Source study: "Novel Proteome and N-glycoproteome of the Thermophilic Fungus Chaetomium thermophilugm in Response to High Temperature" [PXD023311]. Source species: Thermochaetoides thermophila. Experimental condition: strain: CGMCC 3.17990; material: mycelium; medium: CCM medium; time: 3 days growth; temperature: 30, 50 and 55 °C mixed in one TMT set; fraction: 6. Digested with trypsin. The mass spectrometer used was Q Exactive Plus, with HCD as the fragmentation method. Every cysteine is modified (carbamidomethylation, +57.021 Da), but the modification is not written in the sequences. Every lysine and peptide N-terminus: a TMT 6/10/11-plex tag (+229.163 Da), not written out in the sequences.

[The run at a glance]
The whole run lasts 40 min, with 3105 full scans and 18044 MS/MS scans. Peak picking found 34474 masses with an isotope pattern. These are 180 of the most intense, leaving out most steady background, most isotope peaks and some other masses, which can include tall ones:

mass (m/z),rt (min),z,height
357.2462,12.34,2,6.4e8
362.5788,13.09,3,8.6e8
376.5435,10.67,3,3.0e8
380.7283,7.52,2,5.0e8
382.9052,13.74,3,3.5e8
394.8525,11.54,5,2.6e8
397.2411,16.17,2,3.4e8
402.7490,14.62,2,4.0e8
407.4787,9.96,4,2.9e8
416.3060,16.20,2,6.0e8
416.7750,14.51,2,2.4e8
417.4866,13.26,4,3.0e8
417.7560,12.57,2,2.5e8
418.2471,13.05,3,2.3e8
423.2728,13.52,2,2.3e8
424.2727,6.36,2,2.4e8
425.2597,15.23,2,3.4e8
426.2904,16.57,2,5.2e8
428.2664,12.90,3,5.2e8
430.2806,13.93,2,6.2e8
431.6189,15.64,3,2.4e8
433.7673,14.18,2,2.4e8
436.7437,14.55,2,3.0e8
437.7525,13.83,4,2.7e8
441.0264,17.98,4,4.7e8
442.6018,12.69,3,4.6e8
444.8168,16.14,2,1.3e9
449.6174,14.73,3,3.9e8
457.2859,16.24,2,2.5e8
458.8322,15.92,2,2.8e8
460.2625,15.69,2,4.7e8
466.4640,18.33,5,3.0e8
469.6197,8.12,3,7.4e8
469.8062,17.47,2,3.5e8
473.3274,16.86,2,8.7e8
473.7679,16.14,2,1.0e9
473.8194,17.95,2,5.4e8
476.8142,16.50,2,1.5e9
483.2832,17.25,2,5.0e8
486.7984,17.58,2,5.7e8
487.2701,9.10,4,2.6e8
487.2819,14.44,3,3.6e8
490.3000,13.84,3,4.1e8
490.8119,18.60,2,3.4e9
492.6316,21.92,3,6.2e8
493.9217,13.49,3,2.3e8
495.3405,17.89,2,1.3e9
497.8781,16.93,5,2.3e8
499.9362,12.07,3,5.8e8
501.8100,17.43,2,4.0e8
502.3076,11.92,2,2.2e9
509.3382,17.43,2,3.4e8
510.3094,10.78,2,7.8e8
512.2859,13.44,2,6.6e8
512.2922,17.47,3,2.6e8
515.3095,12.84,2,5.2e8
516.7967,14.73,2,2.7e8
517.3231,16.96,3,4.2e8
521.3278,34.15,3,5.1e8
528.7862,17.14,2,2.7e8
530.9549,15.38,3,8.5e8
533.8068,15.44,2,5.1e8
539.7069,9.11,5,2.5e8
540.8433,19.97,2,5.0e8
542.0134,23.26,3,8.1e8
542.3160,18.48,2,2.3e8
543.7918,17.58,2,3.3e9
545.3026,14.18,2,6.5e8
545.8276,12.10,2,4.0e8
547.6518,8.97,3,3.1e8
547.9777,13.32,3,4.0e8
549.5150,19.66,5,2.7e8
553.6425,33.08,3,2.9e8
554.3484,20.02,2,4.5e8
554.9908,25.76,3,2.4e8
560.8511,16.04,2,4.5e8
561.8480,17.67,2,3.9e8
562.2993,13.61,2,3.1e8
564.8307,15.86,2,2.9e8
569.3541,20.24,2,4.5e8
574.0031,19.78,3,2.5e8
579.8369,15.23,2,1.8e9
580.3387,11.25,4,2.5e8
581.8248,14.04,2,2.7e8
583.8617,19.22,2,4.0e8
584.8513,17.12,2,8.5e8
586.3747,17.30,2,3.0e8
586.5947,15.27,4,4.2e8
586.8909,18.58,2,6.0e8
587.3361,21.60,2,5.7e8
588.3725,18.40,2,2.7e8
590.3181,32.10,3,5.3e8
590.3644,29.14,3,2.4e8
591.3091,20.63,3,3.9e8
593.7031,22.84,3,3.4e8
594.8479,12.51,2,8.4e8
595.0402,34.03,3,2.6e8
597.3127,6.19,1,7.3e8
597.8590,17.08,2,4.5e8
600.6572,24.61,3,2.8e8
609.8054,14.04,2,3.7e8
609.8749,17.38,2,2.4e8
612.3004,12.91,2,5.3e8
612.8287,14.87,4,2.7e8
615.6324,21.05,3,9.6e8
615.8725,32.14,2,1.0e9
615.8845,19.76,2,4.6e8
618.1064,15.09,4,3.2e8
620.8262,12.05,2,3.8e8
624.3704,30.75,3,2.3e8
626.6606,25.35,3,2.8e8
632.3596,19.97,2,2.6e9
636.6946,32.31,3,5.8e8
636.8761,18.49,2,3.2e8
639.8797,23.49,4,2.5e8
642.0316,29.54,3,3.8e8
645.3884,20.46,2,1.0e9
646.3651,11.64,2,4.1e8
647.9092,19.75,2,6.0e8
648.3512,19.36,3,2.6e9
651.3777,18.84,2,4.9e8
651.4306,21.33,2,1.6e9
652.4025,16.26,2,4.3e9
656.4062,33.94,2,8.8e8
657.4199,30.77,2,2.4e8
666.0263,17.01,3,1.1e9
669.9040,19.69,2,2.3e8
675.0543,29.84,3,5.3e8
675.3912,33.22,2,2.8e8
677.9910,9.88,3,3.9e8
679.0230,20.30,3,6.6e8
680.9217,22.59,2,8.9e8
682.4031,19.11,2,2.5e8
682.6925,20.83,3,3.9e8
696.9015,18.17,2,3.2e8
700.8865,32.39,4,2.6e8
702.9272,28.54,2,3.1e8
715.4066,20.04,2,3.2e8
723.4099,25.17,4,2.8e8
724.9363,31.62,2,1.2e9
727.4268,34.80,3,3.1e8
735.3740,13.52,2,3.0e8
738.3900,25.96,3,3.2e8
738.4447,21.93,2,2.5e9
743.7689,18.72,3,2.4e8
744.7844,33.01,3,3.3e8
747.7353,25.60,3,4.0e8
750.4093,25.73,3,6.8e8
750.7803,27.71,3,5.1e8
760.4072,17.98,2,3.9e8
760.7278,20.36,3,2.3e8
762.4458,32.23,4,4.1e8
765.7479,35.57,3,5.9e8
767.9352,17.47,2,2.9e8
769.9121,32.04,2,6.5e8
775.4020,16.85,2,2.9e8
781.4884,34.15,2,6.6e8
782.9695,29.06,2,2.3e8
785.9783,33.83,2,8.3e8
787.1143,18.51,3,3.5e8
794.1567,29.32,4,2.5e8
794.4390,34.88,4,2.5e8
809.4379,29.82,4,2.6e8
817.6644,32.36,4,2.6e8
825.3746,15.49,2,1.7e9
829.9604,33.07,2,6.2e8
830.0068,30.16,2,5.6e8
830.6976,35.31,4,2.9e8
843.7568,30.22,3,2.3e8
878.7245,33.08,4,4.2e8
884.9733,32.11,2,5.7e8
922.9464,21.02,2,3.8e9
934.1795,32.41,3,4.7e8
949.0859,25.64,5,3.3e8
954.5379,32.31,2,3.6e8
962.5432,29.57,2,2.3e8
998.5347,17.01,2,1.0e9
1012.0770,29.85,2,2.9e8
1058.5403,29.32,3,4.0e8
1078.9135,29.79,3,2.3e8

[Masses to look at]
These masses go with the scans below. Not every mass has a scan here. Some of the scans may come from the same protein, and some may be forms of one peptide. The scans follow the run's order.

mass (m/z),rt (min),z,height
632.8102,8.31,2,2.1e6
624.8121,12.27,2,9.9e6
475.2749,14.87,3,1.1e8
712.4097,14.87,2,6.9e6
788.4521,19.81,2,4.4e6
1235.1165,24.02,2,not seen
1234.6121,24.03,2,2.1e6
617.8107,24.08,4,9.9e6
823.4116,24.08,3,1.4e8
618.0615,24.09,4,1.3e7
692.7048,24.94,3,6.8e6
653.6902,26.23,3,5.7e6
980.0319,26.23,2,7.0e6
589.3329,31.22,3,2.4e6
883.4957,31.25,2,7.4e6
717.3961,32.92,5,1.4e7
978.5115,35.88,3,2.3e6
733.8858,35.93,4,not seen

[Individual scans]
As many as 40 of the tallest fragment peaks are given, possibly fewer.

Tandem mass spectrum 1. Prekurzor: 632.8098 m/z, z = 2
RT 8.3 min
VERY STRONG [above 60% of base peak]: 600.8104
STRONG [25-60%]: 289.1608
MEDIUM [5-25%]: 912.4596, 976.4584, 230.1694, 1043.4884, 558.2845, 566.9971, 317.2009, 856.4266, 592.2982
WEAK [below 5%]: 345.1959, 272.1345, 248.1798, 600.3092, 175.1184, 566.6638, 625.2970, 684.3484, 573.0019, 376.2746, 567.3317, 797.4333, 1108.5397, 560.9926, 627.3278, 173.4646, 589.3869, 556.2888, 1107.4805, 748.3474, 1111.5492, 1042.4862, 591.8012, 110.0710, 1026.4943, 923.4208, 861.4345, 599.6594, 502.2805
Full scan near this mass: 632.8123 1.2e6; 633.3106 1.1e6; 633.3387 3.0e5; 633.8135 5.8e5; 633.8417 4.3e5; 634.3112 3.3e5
Peak assignments:
175.1184 → y1 +R
289.1608 → y2 +N
345.1959 → b1 +D
748.3474 → b5
861.4345 → b6 +L
976.4584 → b7 +D
272.1345 → y2-NH3
856.4266 → y8-CH4SO
556.2888 → b3-CH4SO
627.3278 → b4-CH4SO
684.3484 → b5-CH4SO
797.4333 → b6-CH4SO
912.4596 → b7-CH4SO
317.2009 → a1
592.2982 → a3
600.8104 → precursor-CH4SO²⁺
230.1694 → tag ion
Peptide call: DM[+15.9949]QAGLDNR
Chance of being right: 99%
Next best: none found

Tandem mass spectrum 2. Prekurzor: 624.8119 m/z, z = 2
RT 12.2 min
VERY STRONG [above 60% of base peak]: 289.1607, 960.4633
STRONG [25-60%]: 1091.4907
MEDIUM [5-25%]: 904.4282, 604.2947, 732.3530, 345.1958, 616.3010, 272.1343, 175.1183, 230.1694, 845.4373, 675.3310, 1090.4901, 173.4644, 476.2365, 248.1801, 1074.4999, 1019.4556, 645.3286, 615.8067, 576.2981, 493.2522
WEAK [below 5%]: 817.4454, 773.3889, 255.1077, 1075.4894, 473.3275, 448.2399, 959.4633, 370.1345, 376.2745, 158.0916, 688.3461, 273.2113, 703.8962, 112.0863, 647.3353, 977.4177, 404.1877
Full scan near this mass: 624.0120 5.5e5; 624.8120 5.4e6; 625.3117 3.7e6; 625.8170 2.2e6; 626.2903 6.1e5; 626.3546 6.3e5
Against scan 1, this peptide measures about 16.00 Da lighter. Shared peaks include that scan's b1, y1 and y2. Shifted by that mass: that scan's b5 to 732.3530, b6 to 845.4373, b7 to 960.4633.
Peak assignments:
175.1183 → y1 +R
289.1607 → y2 +N
404.1877 → y3 +D
645.3286 → y6 +AGL
773.3889 → y7 +Q
904.4282 → y8 +M
345.1958 → b1 +D
476.2365 → b2 +M
604.2947 → b3 +Q
675.3310 → b4 +A
732.3530 → b5 +G
845.4373 → b6 +L
960.4633 → b7 +D
1074.4999 → b8 +N
158.0916 → y1-NH3
272.1343 → y2-NH3
448.2399 → a2
576.2981 → a3
647.3353 → a4
817.4454 → a6
615.8067 → precursor-H2O²⁺
616.3010 → precursor-NH3²⁺
112.0863 → Imm-R-NH3
230.1694 → tag ion
Peptide call: DMQAGLDNR
Chance of being right: 99%
Next best: none found

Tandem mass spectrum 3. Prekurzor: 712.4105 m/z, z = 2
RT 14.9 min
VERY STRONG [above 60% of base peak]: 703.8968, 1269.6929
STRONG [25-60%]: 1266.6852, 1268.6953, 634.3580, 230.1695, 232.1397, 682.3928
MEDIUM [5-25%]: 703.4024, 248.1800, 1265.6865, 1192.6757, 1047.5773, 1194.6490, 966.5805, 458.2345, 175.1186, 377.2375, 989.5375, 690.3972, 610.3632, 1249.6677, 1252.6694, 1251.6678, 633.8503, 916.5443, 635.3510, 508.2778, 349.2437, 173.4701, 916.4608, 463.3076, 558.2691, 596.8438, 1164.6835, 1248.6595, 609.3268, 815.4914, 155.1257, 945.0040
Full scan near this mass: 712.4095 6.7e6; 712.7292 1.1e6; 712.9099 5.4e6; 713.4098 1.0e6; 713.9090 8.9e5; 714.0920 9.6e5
Peak assignments:
175.1186 → y1 +R
232.1397 → y2 +G
458.2345 → y4 +PE
815.4914 → y5 +K
916.5443 → y6 +T
1047.5773 → y7 +M
377.2375 → b1 +F
508.2778 → b2 +M
609.3268 → b3 +T
966.5805 → b4 +K
1192.6757 → b6 +PE
596.8438 → b6²⁺
349.2437 → a1
1164.6835 → a6
703.4024 → precursor-H2O²⁺
703.8968 → precursor-NH3²⁺
230.1695 → tag ion
Peptide call: FMTKPEGR
Chance of being right: 99%
Next best: none found

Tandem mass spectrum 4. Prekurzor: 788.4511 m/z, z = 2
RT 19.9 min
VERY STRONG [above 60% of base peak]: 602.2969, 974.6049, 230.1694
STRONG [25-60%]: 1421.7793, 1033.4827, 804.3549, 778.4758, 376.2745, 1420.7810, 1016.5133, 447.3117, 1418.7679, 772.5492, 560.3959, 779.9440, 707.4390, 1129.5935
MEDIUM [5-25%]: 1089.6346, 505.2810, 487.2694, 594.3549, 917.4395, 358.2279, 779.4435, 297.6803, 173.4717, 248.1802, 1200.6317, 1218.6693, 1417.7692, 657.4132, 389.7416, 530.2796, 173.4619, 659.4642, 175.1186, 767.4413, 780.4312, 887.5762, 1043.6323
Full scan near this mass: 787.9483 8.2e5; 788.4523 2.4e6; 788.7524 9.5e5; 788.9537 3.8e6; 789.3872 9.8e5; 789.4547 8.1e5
Peak assignments:
376.2745 → y1 +K
447.3117 → y2 +A
560.3959 → y3 +L
659.4642 → y4 +V
772.5492 → y5 +L
887.5762 → y6 +D
974.6049 → y7 +S
1089.6346 → y8 +N[+0.9840]
1218.6693 → y9 +E
358.2279 → b1 +Q
487.2694 → b2 +E
602.2969 → b3 +N[+0.9840]
804.3549 → b5 +SD
917.4395 → b6 +L
1016.5133 → b7 +V
1129.5935 → b8 +L
1200.6317 → b9 +A
779.4435 → precursor-H2O²⁺
779.9440 → precursor-NH3²⁺
230.1694 → tag ion
Peptide call: QEN[+0.9840]SDLVLAK
Chance of being right: 99%
Next best: none found

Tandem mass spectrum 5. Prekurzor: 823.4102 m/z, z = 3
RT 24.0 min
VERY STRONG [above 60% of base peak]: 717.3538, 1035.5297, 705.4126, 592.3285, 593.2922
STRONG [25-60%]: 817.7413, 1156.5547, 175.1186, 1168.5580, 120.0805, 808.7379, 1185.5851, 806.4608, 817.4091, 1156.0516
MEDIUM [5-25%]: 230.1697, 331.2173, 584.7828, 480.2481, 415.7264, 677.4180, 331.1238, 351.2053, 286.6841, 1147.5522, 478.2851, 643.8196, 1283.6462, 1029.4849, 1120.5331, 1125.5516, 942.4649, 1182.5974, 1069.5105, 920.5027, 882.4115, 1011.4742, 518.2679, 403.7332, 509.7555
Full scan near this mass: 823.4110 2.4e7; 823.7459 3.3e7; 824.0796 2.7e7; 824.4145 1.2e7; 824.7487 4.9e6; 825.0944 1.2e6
Peak assignments:
175.1186 → y1 +R
286.6841 → y4²⁺ +QIR
351.2053 → y5²⁺ +E
415.7264 → y6²⁺ +E
480.2481 → y7²⁺ +E
1185.5851 → y9 +PE
593.2922 → y9²⁺
643.8196 → y10²⁺ +T
717.3538 → y11²⁺ +F
882.4115 → y14²⁺ +TND
1069.5105 → y17²⁺ +FNI
331.2173 → b1 +T
478.2851 → b2 +F
592.3285 → b3 +N
705.4126 → b4 +I
806.4608 → b5 +T
920.5027 → b6 +N
1035.5297 → b7 +D
1182.5974 → b8 +F
1283.6462 → b9 +T
1147.5522 → b17²⁺
942.4649 → y7-NH3
1168.5580 → y9-NH3
584.7828 → y9-NH3²⁺
677.4180 → a4
817.4091 → precursor-H2O³⁺
817.7413 → precursor-NH3³⁺
331.1238 → internal-TND
120.0805 → Imm-F
230.1697 → tag ion
Peptide call: TFNITNDFTPEEEEQIRR
Chance of being right: 99%
Next best: none found

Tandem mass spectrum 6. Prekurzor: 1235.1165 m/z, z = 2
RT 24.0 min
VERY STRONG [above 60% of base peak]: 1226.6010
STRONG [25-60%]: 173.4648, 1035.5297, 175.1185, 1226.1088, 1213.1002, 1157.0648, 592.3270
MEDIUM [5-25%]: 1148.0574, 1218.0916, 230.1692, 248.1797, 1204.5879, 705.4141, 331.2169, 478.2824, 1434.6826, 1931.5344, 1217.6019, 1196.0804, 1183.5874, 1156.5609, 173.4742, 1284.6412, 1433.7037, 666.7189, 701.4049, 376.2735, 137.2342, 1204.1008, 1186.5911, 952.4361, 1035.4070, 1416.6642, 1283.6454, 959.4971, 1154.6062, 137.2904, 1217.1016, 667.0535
Peak assignments:
175.1185 → y1 +R
701.4049 → y5
959.4971 → y7 +EE
1433.7037 → y11
331.2169 → b1 +T
478.2824 → b2 +F
592.3270 → b3 +N
705.4141 → b4 +I
1035.5297 → b7 +TND
1283.6454 → b9 +FT
1416.6642 → y11-NH3
1226.1088 → precursor-NH3²⁺
230.1692 → tag ion
1226.6010 → precursor-NH3²⁺ 13C
1284.6412 → b9 13C
Peptide call: TFNITNDFTPEEEEQIRR isolated at M+1
Chance of being right: 99%
Next best: none found

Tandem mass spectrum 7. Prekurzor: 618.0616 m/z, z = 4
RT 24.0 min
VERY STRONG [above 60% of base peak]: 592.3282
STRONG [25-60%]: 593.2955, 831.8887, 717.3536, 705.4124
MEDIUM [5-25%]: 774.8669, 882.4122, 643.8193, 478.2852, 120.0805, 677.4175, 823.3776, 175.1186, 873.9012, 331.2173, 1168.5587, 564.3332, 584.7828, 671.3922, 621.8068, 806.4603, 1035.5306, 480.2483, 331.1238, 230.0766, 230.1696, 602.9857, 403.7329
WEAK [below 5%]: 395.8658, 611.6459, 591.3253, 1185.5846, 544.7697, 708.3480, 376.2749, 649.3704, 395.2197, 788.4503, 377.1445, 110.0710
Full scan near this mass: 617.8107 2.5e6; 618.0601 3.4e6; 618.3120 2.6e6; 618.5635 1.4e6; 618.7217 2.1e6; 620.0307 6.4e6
Peak assignments:
175.1186 → y1 +R
480.2483 → y7²⁺
544.7697 → y8²⁺ +E
1185.5846 → y9 +P
593.2955 → y9²⁺
395.8658 → y9³⁺
643.8193 → y10²⁺ +T
717.3536 → y11²⁺ +F
774.8669 → y12²⁺ +D
831.8887 → y13²⁺ +N
882.4122 → y14²⁺ +T
331.2173 → b1 +T
478.2852 → b2 +F
592.3282 → b3 +N
705.4124 → b4 +I
806.4603 → b5 +T
1035.5306 → b7 +ND
1168.5587 → y9-NH3
584.7828 → y9-NH3²⁺
708.3480 → y11-H2O²⁺
823.3776 → y13-NH3²⁺
873.9012 → y14-NH3²⁺
788.4503 → b5-H2O
564.3332 → a3
677.4175 → a4
230.0766 → internal-ND
331.1238 → internal-TND
377.1445 → internal-NDF
120.0805 → Imm-F
230.1696 → tag ion
Peptide call: TFNITNDFTPEEEEQIRR isolated at M+1
Chance of being right: 99%
Next best: none found

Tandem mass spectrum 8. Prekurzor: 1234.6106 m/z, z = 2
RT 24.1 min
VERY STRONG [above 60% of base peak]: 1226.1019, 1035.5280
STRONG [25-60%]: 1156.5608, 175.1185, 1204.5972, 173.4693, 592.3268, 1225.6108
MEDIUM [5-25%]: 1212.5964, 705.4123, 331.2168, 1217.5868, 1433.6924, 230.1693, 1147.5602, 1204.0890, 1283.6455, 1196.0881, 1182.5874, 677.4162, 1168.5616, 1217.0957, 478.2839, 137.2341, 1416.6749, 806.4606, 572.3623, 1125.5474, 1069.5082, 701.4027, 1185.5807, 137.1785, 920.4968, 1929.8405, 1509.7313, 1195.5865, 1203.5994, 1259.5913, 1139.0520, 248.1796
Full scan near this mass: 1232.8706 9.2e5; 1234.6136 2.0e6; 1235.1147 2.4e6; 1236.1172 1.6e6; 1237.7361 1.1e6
Same neutral mass as scan 5, at another charge and at about the same time. Shared peaks include scan 5's b6, b7, b8, b9, b17²⁺, y1, y9 and y17²⁺.
Peak assignments:
175.1185 → y1 +R
572.3623 → y4 +QIR
701.4027 → y5 +E
1185.5807 → y9
1433.6924 → y11 +FT
1069.5082 → y17²⁺
331.2168 → b1 +T
478.2839 → b2 +F
592.3268 → b3 +N
705.4123 → b4 +I
806.4606 → b5 +T
920.4968 → b6 +N
1035.5280 → b7 +D
1182.5874 → b8 +F
1283.6455 → b9 +T
1509.7313 → b11 +PE
1147.5602 → b17²⁺
1168.5616 → y9-NH3
1416.6749 → y11-NH3
1139.0520 → b17-NH3²⁺
677.4162 → a4
1225.6108 → precursor-H2O²⁺
1226.1019 → precursor-NH3²⁺
230.1693 → tag ion
Peptide call: TFNITNDFTPEEEEQIRR
Chance of being right: 99%
Next best: none found

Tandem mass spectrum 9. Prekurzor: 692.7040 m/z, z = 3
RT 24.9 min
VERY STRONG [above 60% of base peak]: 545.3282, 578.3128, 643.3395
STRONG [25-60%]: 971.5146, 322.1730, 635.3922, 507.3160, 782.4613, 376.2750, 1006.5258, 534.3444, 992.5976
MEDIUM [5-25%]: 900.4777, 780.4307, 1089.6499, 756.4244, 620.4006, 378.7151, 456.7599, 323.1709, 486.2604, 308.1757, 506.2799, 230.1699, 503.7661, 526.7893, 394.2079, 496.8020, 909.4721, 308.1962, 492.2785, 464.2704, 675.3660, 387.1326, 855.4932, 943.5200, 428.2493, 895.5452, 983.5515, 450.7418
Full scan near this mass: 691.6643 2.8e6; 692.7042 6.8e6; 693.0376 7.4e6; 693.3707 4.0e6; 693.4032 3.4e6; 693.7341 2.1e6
Peak assignments:
376.2750 → y1 +K
507.3160 → y2 +M
620.4006 → y3 +L
780.4307 → y4 +C
909.4721 → y5 +E
1006.5258 → y6 +P
503.7661 → y6²⁺
506.2799 → b2 +EF
643.3395 → b3 +H
322.1730 → b3²⁺
756.4244 → b4 +I
378.7151 → b4²⁺
855.4932 → b5 +V
428.2493 → b5²⁺
456.7599 → b6²⁺ +G
983.5515 → b7 +A
492.2785 → b7²⁺
526.7893 → b8-H2O²⁺
387.1326 → internal-PEC
230.1699 → tag ion
Peptide call: EFHIVGASPECLMK
Chance of being right: 99%
Next best: none found

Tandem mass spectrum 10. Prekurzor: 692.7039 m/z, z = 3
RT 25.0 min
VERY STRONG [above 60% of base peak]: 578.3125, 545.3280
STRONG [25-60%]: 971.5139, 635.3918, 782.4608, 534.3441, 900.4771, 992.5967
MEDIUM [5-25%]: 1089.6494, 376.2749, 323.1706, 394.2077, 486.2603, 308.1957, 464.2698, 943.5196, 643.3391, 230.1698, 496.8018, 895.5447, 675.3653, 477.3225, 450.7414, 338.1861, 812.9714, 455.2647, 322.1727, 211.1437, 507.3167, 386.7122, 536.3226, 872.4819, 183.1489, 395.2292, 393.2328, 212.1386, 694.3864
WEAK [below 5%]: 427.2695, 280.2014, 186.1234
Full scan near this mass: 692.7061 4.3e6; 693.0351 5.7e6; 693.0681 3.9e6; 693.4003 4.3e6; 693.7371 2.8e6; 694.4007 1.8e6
Same precursor as scan 9 and at about the same time. Shared peaks include that scan's b3, b3²⁺, y1 and y2.
Peak assignments:
376.2749 → y1 +K
507.3167 → y2 +M
643.3391 → b3 +EFH
322.1727 → b3²⁺
230.1698 → tag ion
Peptide call: EFHIVGASPECLMK
Chance of being right: 60%
Next best: none found

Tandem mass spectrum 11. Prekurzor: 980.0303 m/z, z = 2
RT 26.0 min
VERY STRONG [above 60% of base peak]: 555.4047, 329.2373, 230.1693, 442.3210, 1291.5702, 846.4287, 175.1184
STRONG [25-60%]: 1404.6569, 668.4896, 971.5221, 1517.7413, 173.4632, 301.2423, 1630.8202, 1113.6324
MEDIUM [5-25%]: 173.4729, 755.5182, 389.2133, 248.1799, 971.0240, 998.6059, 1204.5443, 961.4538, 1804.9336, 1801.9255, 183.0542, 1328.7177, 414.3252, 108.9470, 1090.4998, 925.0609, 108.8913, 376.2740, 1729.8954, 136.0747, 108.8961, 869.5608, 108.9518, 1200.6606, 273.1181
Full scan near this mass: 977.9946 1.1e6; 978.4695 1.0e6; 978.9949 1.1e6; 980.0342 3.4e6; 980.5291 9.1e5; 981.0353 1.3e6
Peak assignments:
175.1184 → y1 +R
389.2133 → y3 +VD
846.4287 → y7
961.4538 → y8 +N[+0.9840]
1090.4998 → y9 +E
1204.5443 → y10 +N
1291.5702 → y11 +S
1404.6569 → y12 +L
1517.7413 → y13 +L
1630.8202 → y14 +I
329.2373 → b1 +V
442.3210 → b2 +I
555.4047 → b3 +L
668.4896 → b4 +L
755.5182 → b5 +S
869.5608 → b6 +N
998.6059 → b7 +E
1113.6324 → b8 +N[+0.9840]
1200.6606 → b9 +S
1328.7177 → b10 +Q
273.1181 → y2-NH3
301.2423 → a1
414.3252 → a2
971.0240 → precursor-H2O²⁺
971.5221 → precursor-NH3²⁺
230.1693 → tag ion
Peptide call: VILLSNEN[+0.9840]SQIEVDR
Chance of being right: 99%
Next best: none found

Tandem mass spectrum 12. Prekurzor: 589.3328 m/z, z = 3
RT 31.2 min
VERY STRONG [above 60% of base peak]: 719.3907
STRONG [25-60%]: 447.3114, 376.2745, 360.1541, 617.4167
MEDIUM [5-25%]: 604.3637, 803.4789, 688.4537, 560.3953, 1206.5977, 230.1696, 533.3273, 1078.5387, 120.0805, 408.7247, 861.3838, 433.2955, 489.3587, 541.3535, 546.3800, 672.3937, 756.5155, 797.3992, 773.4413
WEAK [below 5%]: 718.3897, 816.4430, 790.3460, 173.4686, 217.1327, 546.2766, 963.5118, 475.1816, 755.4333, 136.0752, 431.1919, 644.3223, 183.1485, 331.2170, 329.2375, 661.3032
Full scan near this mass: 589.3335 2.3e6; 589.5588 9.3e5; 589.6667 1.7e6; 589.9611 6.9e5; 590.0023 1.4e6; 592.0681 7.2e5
Peak assignments:
376.2745 → y1 +K
447.3114 → y2 +A
560.3953 → y3 +L
617.4167 → y4 +G
688.4537 → y5 +A
803.4789 → y6 +D
329.2375 → b1 +V
533.3273 → b3 +GF
604.3637 → b4 +A
719.3907 → b5 +D
816.4430 → b6 +P
963.5118 → b7 +F
1078.5387 → b8 +D
1206.5977 → b10 +AG
360.1541 → internal-DPF
431.1919 → internal-FADP
475.1816 → internal-DPFD
120.0805 → Imm-F
230.1696 → tag ion
Peptide call: VGFADPFDAGLAK
Chance of being right: 99%
Next best: none found

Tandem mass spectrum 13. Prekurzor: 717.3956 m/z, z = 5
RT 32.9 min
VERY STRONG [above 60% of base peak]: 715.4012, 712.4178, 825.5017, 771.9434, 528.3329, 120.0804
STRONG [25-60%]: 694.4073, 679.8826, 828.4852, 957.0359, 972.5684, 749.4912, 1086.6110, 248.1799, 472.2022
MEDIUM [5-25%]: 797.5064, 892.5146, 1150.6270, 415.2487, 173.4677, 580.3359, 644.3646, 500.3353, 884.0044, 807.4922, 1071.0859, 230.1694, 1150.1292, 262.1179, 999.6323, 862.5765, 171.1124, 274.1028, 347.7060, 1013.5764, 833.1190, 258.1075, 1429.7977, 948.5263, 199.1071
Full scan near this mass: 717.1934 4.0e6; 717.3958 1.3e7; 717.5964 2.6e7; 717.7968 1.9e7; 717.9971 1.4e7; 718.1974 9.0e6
Peak assignments: -
Peptide call: not identified

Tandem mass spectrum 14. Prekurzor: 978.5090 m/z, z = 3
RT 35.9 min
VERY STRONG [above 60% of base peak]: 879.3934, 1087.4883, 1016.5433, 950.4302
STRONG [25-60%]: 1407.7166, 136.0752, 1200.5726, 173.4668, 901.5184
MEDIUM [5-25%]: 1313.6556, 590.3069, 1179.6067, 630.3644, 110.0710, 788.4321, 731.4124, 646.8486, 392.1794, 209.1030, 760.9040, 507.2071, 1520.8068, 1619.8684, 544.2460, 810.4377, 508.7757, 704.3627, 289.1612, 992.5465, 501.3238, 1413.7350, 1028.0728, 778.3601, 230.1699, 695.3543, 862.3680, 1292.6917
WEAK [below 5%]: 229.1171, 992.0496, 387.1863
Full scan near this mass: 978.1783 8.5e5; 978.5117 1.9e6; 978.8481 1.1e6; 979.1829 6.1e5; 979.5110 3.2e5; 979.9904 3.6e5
Peak assignments:
289.1612 → y2 +NR
879.3934 → y8
950.4302 → y9 +A
1087.4883 → y10 +H
544.2460 → y10²⁺
1200.5726 → y11 +I
1313.6556 → y12 +L
501.3238 → b3 +SLA
630.3644 → b4 +E
731.4124 → b5 +T
788.4321 → b6 +G
901.5184 → b7 +L
1016.5433 → b8 +D
1179.6067 → b9 +Y
1292.6917 → b10 +L
1407.7166 → b11 +D
1520.8068 → b12 +L
1619.8684 → b13 +V
992.0496 → b16²⁺ +LIH
862.3680 → y8-NH3
209.1030 → internal-HA
229.1171 → internal-LD
387.1863 → internal-TGLD
392.1794 → internal-LDY
507.2071 → internal-DYLD
110.0710 → Imm-H
136.0752 → Imm-Y
230.1699 → tag ion
992.5465 → b16²⁺ 13C
Peptide call: SLAETGLDYLDLVLIHAPYGGSENR isolated at M+1
Chance of being right: 99%
Next best: none found

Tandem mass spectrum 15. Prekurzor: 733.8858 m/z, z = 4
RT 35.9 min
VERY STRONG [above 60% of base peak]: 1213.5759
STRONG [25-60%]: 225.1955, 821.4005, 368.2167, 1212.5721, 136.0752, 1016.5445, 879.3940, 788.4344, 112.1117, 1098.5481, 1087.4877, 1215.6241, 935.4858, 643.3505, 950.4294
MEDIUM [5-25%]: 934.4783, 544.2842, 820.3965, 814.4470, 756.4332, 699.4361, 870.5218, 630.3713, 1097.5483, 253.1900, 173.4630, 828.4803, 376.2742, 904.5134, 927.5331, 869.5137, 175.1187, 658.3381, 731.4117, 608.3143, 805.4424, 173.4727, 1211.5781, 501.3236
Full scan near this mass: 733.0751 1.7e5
Peak assignments:
175.1187 → y1 +R
879.3940 → y8
950.4294 → y9 +A
1087.4877 → y10 +H
501.3236 → b3 +SLA
630.3713 → b4 +E
731.4117 → b5 +T
788.4344 → b6 +G
1016.5445 → b8 +LD
136.0752 → Imm-Y
Peptide call: SLAETGLDYLDLVLIHAPYGGSENR
Chance of being right: 90%
Next best: none found
Probable co-eluting peptide: IWGIEEADAILLVGTNPR, charge 3, m/z 732.74; its peaks: y5 544.2842, y6 643.3505, b4 699.4361, y7 756.4332, b5 828.4803, y8 869.5137

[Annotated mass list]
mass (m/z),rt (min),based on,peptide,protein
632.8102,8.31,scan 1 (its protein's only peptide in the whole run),DM[+15.9949]QAGLDNR,Uncharacterized protein (G0SBT3) (rests on one peptide)
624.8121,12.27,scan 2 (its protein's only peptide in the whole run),DMQAGLDNR,Uncharacterized protein (G0SBT3) (rests on one peptide)
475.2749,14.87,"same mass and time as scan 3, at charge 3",FMTKPEGR,S-methyl-5'-thioadenosine phosphorylase (G0S904)
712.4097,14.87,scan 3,FMTKPEGR,S-methyl-5'-thioadenosine phosphorylase (G0S904)
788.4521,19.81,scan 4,QEN[+0.9840]SDLVLAK,S-methyl-5'-thioadenosine phosphorylase (G0S904)
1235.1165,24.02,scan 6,TFNITNDFTPEEEEQIRR isolated at M+1,E3 ubiquitin ligase complex SCF subunit (G0S6W5)
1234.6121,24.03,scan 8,TFNITNDFTPEEEEQIRR,E3 ubiquitin ligase complex SCF subunit (G0S6W5)
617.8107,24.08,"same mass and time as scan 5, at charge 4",TFNITNDFTPEEEEQIRR,E3 ubiquitin ligase complex SCF subunit (G0S6W5)
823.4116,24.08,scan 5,TFNITNDFTPEEEEQIRR,E3 ubiquitin ligase complex SCF subunit (G0S6W5)
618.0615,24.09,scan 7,TFNITNDFTPEEEEQIRR isolated at M+1,E3 ubiquitin ligase complex SCF subunit (G0S6W5)
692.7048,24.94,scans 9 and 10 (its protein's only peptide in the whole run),EFHIVGASPECLMK,Anthranilate synthase component I-like protein (G0S9D5) (rests on one peptide)
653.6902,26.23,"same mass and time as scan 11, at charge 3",VILLSNEN[+0.9840]SQIEVDR,E3 ubiquitin ligase complex SCF subunit (G0S6W5)
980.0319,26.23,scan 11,VILLSNEN[+0.9840]SQIEVDR,E3 ubiquitin ligase complex SCF subunit (G0S6W5)
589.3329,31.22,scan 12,VGFADPFDAGLAK,S-methyl-5'-thioadenosine phosphorylase (G0S904)
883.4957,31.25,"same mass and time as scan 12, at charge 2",VGFADPFDAGLAK,S-methyl-5'-thioadenosine phosphorylase (G0S904)
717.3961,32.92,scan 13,unassigned,-
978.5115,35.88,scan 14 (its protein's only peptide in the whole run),SLAETGLDYLDLVLIHAPYGGSENR isolated at M+1,Aldo-keto reductase-like protein (G0SFR8) (rests on one peptide)
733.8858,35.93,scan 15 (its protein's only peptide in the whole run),SLAETGLDYLDLVLIHAPYGGSENR,Aldo-keto reductase-like protein (G0SFR8) (rests on one peptide)

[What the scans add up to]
- Scans 3, 4 and 12: 3 peptides of S-methyl-5'-thioadenosine phosphorylase (CTHT_0044080, G0S904, Chaetomium thermophilum). These scans cover residues 137-149, 262-271 and 283-290 of its 308 residues.
- Scans 5, 6, 7, 8 and 11: 2 peptides of E3 ubiquitin ligase complex SCF subunit (CTHT_0027110, G0S6W5, Chaetomium thermophilum). These scans cover residues 9-23 and 143-160 of its 168 residues.